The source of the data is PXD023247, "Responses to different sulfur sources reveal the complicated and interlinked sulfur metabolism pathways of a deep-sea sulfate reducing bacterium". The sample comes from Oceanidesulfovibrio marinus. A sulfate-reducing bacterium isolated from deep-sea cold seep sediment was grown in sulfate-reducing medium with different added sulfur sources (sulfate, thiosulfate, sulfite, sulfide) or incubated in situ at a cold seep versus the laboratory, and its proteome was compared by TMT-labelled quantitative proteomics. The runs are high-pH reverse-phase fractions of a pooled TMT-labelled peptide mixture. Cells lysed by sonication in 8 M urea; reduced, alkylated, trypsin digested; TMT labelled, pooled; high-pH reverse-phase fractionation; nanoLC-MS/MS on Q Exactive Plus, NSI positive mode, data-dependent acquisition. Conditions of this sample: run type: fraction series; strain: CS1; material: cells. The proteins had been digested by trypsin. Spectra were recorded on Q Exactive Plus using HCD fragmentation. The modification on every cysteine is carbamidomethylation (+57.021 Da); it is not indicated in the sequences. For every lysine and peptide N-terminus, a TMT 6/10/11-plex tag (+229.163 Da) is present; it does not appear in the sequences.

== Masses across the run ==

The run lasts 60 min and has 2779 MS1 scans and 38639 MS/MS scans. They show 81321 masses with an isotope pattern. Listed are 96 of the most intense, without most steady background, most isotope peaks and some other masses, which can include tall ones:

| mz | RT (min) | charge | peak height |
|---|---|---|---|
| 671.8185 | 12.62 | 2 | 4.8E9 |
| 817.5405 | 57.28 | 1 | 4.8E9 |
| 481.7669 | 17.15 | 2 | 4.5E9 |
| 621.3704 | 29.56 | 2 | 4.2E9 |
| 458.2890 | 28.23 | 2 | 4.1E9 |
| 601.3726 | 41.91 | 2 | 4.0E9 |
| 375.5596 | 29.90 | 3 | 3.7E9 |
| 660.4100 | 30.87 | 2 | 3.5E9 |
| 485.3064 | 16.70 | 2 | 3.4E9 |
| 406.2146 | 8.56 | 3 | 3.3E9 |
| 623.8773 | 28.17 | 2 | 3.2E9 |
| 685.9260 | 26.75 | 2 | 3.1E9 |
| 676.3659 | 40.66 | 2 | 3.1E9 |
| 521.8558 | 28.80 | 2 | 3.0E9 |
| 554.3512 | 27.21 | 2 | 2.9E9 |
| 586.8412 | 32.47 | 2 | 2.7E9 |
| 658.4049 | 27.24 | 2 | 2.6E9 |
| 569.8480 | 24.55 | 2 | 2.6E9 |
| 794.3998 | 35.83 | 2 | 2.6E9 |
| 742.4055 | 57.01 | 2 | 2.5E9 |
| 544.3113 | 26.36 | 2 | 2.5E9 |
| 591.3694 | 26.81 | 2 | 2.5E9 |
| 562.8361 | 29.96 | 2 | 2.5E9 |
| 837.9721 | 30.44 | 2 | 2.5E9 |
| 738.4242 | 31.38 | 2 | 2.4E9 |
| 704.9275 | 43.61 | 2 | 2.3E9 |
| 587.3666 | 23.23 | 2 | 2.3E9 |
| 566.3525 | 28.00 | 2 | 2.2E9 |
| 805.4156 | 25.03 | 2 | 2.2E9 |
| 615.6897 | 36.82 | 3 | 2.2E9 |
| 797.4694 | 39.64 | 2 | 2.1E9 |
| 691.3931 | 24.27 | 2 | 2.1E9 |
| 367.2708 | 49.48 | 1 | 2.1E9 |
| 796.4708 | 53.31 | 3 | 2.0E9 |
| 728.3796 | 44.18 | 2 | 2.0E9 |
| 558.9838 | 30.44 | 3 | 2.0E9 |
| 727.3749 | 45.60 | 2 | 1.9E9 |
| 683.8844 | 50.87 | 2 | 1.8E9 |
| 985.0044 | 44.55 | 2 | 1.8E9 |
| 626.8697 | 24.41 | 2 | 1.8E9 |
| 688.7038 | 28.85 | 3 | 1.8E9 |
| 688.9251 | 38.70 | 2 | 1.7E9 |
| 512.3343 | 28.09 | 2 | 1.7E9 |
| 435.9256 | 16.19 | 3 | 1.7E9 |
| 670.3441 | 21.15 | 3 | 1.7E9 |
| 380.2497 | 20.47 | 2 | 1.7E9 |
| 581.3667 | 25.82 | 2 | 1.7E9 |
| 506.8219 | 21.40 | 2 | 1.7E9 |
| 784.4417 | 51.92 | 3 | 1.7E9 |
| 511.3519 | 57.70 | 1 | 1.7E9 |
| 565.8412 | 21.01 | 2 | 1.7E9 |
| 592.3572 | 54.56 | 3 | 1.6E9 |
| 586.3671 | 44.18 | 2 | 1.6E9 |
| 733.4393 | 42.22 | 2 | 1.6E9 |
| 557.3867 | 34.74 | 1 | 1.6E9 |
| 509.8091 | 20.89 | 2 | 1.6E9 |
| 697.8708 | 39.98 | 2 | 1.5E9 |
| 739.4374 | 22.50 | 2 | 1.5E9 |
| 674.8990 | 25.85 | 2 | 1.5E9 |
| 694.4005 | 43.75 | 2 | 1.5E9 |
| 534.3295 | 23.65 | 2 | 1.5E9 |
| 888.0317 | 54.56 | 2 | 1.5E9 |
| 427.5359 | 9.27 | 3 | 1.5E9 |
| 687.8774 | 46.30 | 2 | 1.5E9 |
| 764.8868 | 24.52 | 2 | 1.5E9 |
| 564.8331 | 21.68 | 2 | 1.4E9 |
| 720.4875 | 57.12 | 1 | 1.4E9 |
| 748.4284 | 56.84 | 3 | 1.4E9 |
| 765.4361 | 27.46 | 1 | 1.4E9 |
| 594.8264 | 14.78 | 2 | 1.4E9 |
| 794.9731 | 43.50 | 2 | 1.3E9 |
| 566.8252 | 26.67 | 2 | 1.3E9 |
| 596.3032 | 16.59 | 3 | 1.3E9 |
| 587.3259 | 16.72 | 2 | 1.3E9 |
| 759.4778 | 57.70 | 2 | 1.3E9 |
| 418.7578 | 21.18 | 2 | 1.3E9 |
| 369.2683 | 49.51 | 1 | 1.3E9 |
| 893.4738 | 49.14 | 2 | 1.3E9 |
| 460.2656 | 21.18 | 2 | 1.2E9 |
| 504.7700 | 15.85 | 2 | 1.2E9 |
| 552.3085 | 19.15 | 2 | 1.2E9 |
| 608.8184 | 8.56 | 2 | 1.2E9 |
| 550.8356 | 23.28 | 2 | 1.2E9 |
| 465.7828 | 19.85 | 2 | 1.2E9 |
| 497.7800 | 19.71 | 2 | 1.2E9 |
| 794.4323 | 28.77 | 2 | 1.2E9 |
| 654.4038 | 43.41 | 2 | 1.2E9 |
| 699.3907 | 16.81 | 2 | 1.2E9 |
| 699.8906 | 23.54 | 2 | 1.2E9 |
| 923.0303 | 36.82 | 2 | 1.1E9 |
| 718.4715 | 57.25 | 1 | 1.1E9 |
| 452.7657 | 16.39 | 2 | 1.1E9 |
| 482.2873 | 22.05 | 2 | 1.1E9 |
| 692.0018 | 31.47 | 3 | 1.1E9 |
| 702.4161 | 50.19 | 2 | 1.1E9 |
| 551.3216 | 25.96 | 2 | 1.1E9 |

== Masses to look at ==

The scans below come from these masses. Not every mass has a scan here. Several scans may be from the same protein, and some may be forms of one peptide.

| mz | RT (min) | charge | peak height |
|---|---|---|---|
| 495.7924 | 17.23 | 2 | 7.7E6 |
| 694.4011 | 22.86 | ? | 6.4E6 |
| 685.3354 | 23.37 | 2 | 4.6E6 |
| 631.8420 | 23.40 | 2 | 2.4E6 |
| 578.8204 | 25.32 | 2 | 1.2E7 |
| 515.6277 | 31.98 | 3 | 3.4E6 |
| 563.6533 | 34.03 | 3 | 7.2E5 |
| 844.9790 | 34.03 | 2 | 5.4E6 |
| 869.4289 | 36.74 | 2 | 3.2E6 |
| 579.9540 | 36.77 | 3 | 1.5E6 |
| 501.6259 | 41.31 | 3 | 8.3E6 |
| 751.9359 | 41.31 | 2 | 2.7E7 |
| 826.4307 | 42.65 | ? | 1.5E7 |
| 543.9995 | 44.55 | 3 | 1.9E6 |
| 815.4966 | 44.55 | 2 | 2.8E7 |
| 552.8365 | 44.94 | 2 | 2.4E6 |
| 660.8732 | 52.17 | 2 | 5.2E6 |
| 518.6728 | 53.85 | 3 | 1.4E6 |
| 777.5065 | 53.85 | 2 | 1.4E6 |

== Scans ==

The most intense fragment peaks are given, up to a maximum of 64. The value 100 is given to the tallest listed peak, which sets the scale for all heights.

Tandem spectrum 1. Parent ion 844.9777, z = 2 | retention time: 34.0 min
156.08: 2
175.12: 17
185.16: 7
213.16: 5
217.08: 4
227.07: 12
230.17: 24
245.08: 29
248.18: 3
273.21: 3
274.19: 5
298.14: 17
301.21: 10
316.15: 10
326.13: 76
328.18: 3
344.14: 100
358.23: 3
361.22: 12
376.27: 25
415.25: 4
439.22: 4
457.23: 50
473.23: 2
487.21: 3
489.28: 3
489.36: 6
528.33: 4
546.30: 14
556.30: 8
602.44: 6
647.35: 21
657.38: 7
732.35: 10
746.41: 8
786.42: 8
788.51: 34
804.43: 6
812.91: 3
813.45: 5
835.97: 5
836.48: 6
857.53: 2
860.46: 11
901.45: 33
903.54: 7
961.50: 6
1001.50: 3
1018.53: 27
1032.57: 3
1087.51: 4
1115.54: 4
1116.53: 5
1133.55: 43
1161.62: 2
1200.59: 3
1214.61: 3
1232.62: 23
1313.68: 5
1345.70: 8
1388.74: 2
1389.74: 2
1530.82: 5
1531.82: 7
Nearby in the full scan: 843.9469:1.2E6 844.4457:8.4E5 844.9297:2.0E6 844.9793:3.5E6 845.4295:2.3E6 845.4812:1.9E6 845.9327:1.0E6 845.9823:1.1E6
Ion assignments:
mz,ion
230.17,tag ion
273.21,a1
301.21,b1
358.23,b2
376.27,y1
415.25,b3
489.36,y2
528.33,b4
602.44,y3
657.38,b5
786.42,b6
788.51,y5
835.97,parent-H2O(2+)
836.48,parent-H2O(2+)+i
901.45,b7
903.54,y6
1032.57,y7
1087.51,b9
1161.62,y8
1200.59,b10
1313.68,b11
1388.74,y11
1389.74,y11+i
Best candidate: AGGLEEN[+0.9840]GELIK
Certainty: 0.99
Source protein: Sensory/regulatory protein RpfC (DQK91_00785, A0A6P1ZMH7)

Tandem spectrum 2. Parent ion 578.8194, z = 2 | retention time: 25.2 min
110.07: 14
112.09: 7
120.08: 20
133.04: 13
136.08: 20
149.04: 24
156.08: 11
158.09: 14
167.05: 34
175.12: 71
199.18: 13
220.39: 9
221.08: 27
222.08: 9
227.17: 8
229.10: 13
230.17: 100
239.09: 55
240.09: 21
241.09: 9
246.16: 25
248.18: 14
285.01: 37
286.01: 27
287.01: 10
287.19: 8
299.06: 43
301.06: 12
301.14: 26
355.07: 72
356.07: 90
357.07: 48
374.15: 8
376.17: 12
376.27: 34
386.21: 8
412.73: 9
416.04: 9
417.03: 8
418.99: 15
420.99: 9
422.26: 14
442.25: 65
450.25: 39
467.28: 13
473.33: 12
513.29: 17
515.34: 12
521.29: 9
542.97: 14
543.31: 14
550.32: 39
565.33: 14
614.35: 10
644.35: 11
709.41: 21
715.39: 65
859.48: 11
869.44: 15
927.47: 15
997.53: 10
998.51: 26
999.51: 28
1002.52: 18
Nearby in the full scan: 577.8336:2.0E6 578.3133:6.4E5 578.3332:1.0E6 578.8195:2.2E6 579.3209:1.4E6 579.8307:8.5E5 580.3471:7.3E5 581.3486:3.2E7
Ion assignments:
mz,ion
112.09,R-NH3 immonium
133.04,C(cam) immonium
158.09,y1-NH3
175.12,y1
230.17,tag ion
442.25,b2
513.29,b3
644.35,y5
709.41,b5
715.39,y6
869.44,b6
Best candidate: PDAPVCLR
Certainty: 0.98
Source protein: Sensory/regulatory protein RpfC (DQK91_00785, A0A6P1ZMH7)

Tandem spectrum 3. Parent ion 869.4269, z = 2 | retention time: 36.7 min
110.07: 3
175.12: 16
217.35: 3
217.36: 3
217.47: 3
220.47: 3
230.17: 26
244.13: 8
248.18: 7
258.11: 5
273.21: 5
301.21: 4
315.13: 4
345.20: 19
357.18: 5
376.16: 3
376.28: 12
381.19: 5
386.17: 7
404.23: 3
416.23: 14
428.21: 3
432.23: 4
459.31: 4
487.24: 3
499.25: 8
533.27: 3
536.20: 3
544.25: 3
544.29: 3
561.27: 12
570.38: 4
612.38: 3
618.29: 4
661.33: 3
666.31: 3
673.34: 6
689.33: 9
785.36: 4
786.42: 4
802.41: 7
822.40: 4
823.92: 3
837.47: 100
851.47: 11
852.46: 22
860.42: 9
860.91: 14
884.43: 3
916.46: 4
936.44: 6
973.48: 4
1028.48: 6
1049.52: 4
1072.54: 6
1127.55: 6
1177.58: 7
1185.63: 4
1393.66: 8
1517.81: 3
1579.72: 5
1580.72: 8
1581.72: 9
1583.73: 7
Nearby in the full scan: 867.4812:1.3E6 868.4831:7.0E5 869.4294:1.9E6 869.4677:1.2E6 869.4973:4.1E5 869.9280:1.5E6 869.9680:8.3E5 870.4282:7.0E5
Ion assignments:
mz,ion
175.12,y1
230.17,tag ion
258.11,int EGA
345.20,b1
376.16,y3-NH3
404.23,a2
432.23,b2
533.27,a3
536.20,y4-NH3
561.27,b3
618.29,b4
661.33,a5
666.31,y5
689.33,b5
802.41,b6
822.40,y7
860.42,parent-H2O(2+)
860.91,parent-NH3(2+)
916.46,b7
936.44,y8
973.48,b8
1049.52,y9
1072.54,b9
1177.58,y11
1185.63,b10
1393.66,y13
Best candidate: DSEGAINGVLCSMR
Certainty: 0.99
Source protein: Sensory/regulatory protein RpfC (DQK91_00785, A0A6P1ZMH7)

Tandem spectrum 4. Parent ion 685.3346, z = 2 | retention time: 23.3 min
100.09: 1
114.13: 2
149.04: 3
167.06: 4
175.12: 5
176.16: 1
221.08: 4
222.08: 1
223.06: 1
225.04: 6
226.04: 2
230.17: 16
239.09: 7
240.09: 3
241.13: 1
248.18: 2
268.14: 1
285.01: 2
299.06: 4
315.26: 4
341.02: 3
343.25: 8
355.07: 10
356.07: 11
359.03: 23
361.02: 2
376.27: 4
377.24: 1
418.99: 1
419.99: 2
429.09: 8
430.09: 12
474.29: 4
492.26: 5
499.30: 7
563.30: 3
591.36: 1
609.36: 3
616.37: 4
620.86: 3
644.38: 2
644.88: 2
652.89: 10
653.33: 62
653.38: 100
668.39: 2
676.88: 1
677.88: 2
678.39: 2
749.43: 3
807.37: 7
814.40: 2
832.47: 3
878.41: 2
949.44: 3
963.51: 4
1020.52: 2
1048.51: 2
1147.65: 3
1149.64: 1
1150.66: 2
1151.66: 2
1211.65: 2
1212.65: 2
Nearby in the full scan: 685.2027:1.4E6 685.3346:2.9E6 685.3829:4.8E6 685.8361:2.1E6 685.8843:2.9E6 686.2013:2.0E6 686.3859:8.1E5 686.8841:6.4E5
Ion assignments:
mz,ion
175.12,y1
230.17,tag ion
377.24,b1
492.26,b2
499.30,y5-CH4SO
563.30,y5
653.33,parent-CH4SO(2+)
807.37,b5
814.40,y8-CH4SO
878.41,b6
949.44,b7
1020.52,a8
1048.51,b8
Best candidate: FDEADAAVM[+15.9949]R
Certainty: 0.90
Source protein: Sensory/regulatory protein RpfC (DQK91_00785, A0A6P1ZMH7)

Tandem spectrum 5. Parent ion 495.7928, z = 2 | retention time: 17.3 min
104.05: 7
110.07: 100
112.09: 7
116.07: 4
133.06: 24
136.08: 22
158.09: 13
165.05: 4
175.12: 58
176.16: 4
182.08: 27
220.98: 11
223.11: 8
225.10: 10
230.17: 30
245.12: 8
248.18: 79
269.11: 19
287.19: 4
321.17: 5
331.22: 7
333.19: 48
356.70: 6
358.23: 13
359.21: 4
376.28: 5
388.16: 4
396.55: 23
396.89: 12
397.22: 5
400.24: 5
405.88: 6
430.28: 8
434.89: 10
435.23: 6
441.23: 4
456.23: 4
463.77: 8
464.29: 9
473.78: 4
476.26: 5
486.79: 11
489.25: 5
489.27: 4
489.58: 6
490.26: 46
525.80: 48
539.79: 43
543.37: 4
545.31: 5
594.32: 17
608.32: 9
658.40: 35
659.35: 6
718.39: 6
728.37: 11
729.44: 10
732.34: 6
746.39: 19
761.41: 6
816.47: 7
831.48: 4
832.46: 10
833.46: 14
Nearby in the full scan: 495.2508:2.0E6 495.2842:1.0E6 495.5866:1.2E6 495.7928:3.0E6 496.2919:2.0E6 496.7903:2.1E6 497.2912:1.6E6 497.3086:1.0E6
Ion assignments:
mz,ion
112.09,R-NH3 immonium
158.09,y1-NH3
175.12,y1
230.17,tag ion
245.12,y2-NH3
331.22,b1
333.19,y3
430.28,b2
486.79,parent-H2O(2+)
543.37,b3
658.40,b4
729.44,b5
816.47,b6
Best candidate: TVLDASR
Certainty: 0.98
Source protein: C4-dicarboxylate ABC transporter permease (DQK91_02265, A0A6P1ZLT4)

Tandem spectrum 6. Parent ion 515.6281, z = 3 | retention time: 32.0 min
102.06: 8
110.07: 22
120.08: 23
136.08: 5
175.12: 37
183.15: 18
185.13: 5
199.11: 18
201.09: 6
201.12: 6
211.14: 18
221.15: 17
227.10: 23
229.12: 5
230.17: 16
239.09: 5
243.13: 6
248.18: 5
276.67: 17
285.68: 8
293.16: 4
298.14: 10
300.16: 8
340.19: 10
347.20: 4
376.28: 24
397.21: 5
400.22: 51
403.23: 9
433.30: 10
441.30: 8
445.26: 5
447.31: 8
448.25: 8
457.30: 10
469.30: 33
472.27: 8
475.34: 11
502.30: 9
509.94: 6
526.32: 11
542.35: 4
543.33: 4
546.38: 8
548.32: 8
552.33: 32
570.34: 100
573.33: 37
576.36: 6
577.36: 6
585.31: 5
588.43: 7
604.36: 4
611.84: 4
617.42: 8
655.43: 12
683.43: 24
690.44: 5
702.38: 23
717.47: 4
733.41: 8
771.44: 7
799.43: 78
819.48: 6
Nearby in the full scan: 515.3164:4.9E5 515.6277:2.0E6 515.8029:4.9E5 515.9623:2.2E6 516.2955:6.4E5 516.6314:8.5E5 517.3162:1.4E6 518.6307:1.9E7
Ion assignments: no assignments
Best candidate: not identified
Part of the spectrum fits: NIFELDHTATR, charge 3, m/z 515.95; its peaks: y1 175.12, y3 347.20, y4 448.25, b2 457.30, y5 585.31, b3 604.36, b4 733.41

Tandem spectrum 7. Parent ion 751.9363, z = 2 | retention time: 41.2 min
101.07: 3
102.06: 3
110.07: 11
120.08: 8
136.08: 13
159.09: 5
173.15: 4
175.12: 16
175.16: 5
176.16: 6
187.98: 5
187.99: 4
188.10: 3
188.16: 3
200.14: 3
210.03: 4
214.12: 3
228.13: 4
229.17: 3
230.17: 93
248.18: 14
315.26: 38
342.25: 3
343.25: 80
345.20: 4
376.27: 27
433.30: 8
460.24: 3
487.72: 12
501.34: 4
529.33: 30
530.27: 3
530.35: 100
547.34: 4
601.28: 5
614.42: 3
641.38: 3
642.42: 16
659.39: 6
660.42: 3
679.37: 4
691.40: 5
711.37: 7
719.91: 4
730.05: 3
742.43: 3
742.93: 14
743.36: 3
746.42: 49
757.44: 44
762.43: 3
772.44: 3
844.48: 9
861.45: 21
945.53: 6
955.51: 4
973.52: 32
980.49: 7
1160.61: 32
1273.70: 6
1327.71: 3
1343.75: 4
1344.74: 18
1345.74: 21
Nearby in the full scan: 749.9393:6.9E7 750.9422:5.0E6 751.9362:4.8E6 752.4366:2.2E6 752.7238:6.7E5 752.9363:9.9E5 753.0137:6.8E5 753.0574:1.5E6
Ion assignments:
mz,ion
102.06,E immonium
159.09,W immonium
230.17,tag ion
315.26,a1
343.25,b1
376.27,y1
433.30,y2
501.34,a2
529.33,b2
530.35,y3
614.42,a3
641.38,y4-H2O
642.42,b3
659.39,y4
742.93,parent-H2O(2+)
746.42,y5
757.44,b4
844.48,b5
861.45,y6
945.53,a6
955.51,b6-H2O
973.52,b6
1160.61,y8
Best candidate: IWLDSEPGK
Certainty: 0.99
Source protein: Sensory/regulatory protein RpfC (DQK91_00785, A0A6P1ZMH7)

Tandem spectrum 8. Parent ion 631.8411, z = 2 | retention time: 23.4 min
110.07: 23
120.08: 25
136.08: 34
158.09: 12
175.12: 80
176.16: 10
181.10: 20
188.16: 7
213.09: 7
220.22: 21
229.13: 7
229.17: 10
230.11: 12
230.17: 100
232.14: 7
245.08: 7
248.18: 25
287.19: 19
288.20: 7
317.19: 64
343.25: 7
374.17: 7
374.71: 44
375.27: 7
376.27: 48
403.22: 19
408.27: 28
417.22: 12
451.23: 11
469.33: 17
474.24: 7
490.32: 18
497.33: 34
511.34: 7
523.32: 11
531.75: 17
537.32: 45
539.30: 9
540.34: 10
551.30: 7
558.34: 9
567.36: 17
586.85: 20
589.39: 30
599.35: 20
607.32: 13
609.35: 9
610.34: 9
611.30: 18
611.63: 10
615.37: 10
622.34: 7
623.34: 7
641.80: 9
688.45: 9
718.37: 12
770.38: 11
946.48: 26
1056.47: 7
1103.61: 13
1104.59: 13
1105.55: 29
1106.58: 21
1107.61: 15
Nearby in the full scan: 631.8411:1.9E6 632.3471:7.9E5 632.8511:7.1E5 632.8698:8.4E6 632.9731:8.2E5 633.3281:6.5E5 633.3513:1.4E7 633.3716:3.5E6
Ion assignments:
mz,ion
158.09,y1-NH3
175.12,y1
229.13,y2-NH3
230.17,tag ion
287.19,b1
317.19,y3
451.23,y8-H2O(2+)
540.34,b4-H2O
558.34,b4
718.37,b5
946.48,b7
Best candidate: GGLTCIDAAR
Certainty: 0.99
Source protein: Histidine phosphatase family protein (DQK91_11975, A0A6P1ZIA5)

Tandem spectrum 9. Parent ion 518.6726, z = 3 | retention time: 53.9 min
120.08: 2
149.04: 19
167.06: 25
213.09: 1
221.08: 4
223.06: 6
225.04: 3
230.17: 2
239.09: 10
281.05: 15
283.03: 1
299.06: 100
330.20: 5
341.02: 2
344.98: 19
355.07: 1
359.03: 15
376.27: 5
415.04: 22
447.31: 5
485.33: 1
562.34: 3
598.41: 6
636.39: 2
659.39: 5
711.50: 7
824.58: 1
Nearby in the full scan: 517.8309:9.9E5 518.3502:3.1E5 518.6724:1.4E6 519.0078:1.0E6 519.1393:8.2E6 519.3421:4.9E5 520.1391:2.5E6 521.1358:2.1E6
Ion assignments:
mz,ion
230.17,tag ion
330.20,y4(2+)
376.27,y1
447.31,y2
485.33,b3
562.34,y3
598.41,b4
659.39,y4
711.50,b5
824.58,b6
Best candidate: LAALLIAPDAK
Certainty: 0.90
Source protein: Histidine phosphatase family protein (DQK91_11975, A0A6P1ZIA5)

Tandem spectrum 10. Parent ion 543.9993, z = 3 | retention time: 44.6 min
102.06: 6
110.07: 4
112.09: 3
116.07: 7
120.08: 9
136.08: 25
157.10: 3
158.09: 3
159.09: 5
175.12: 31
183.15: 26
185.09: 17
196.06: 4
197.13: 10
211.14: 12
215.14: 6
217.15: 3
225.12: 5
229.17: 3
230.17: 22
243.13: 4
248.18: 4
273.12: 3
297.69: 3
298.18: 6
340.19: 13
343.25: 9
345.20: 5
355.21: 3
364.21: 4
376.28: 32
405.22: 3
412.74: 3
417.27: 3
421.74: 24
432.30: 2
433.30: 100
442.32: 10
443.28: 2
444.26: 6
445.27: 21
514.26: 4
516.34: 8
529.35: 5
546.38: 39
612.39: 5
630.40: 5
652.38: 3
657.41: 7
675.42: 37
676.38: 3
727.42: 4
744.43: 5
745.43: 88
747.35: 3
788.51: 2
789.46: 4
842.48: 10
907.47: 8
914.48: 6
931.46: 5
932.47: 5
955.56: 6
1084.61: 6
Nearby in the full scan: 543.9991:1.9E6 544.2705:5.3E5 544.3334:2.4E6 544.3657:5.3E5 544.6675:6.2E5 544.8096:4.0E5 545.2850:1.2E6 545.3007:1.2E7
Ion assignments:
mz,ion
102.06,E immonium
183.15,int PI-CO
211.14,int PI
215.14,int IE-CO
217.15,y2(2+)
225.12,int IE-H2O
230.17,tag ion
243.13,int IE
340.19,int PIE
343.25,b1
376.28,y1
433.30,y2
442.32,b2
443.28,y6(2+)
529.35,b3
546.38,y3
612.39,b4-H2O
630.40,b4
657.41,y4-H2O
675.42,y4
727.42,b5-H2O
745.43,b5
788.51,y5
842.48,b6
955.56,b7
1084.61,b8
Best candidate: LVSTDPIELGK
Certainty: 0.99
Source protein: 3-isopropylmalate dehydratase small subunit (leuD, A0A6P1ZJS0)

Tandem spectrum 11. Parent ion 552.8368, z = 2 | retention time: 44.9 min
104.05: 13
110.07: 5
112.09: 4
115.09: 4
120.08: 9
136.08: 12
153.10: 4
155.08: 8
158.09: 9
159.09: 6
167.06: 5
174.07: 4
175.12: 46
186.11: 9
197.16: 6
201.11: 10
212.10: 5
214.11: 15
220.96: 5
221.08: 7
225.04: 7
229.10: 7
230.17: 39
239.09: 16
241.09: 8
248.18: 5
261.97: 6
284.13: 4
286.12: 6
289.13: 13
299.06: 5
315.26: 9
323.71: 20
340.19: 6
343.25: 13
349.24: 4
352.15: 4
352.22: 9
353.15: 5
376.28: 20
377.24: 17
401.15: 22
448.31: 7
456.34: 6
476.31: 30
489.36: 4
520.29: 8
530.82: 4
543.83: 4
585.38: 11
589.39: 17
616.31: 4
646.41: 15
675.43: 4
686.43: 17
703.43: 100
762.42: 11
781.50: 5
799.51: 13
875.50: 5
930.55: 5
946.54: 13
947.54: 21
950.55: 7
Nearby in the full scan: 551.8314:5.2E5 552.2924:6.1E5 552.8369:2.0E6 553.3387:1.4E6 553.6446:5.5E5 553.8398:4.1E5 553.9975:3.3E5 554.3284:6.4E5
Ion assignments:
mz,ion
104.05,M immonium
112.09,R-NH3 immonium
158.09,y1-NH3
175.12,y1
230.17,tag ion
289.13,y2-NH3
315.26,a1
343.25,b1
456.34,b2
520.29,y4
543.83,parent-H2O(2+)
585.38,b3
686.43,b4
762.42,y6
781.50,b5-H2O
799.51,b5
930.55,b6
Best candidate: ILETIMR
Certainty: 0.70
Alternatives: LIETLMR (0.25)
Source protein: Ligand-binding SRPBCC domain-containing protein (E8L03_16085, A0ABX6NL53)

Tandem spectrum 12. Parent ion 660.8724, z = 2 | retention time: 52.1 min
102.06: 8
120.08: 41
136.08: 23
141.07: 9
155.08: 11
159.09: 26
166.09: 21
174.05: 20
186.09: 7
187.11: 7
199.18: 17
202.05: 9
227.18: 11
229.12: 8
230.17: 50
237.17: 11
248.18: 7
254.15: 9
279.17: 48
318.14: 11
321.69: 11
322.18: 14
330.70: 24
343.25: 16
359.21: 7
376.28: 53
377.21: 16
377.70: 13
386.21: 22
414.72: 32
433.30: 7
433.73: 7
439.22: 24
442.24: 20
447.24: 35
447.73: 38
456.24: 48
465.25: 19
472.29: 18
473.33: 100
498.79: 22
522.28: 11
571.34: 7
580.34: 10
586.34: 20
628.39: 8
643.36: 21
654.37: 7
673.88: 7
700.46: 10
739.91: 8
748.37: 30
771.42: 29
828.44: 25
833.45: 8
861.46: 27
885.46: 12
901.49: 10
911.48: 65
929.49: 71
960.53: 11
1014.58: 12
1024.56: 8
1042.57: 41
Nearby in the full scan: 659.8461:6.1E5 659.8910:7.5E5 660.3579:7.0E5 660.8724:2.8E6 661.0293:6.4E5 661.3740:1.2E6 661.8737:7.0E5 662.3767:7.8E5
Ion assignments:
mz,ion
102.06,E immonium
120.08,F immonium
166.09,y1
230.17,tag ion
279.17,y2
343.25,b1
472.29,b2
586.34,b3
643.36,b4
771.42,b5
828.44,b6
901.49,a7
911.48,b7-H2O
929.49,b7
1014.58,a8
1024.56,b8-H2O
1042.57,b8
Best candidate: LENGQGTLLF
Certainty: 0.99
Source protein: Histidine phosphatase family protein (DQK91_11975, A0A6P1ZIA5)

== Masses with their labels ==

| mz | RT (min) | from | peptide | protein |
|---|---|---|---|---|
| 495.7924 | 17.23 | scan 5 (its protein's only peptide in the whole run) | TVLDASR | C4-dicarboxylate ABC transporter permease (A0A6P1ZLT4) (rests on one peptide) |
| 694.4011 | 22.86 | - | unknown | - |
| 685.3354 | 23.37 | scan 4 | FDEADAAVM[+15.9949]R | Sensory/regulatory protein RpfC (A0A6P1ZMH7) |
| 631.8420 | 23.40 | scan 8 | GGLTCIDAAR | Histidine phosphatase family protein (A0A6P1ZIA5) |
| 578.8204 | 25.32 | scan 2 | PDAPVCLR | Sensory/regulatory protein RpfC (A0A6P1ZMH7) |
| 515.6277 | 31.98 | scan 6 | unknown | - |
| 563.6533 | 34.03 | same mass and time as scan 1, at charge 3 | AGGLEEN[+0.9840]GELIK | Sensory/regulatory protein RpfC (A0A6P1ZMH7) |
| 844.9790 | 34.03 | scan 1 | AGGLEEN[+0.9840]GELIK | Sensory/regulatory protein RpfC (A0A6P1ZMH7) |
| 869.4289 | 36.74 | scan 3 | DSEGAINGVLCSMR | Sensory/regulatory protein RpfC (A0A6P1ZMH7) |
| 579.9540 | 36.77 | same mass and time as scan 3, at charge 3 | DSEGAINGVLCSMR | Sensory/regulatory protein RpfC (A0A6P1ZMH7) |
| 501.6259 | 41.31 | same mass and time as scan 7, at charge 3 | IWLDSEPGK | Sensory/regulatory protein RpfC (A0A6P1ZMH7) |
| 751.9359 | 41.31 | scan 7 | IWLDSEPGK | Sensory/regulatory protein RpfC (A0A6P1ZMH7) |
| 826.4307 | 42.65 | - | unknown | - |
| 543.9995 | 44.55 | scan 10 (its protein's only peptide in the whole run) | LVSTDPIELGK | leuD (rests on one peptide) |
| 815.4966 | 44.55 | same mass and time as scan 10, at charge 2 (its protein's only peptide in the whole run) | LVSTDPIELGK | leuD (rests on one peptide) |
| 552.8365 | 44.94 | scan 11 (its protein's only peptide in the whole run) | ILETIMR (I or L uncertain) | Ligand-binding SRPBCC domain-containing protein (A0ABX6NL53) (rests on one peptide) |
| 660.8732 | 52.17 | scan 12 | LENGQGTLLF | Histidine phosphatase family protein (A0A6P1ZIA5) |
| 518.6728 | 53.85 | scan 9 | LAALLIAPDAK | Histidine phosphatase family protein (A0A6P1ZIA5) |
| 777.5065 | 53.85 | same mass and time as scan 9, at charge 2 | LAALLIAPDAK | Histidine phosphatase family protein (A0A6P1ZIA5) |

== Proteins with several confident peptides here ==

- Scans 1, 2, 3, 4 and 7: 5 peptides of Sensory/regulatory protein RpfC (DQK91_00785, A0A6P1ZMH7). These scans cover residues 388-397, 428-441, 618-625, 679-687 and 804-815 of its 1008 residues.
- Scans 8, 9 and 12: 3 peptides of Histidine phosphatase family protein (DQK91_11975, A0A6P1ZIA5). These scans cover residues 173-183 and 191-210 of its 223 residues.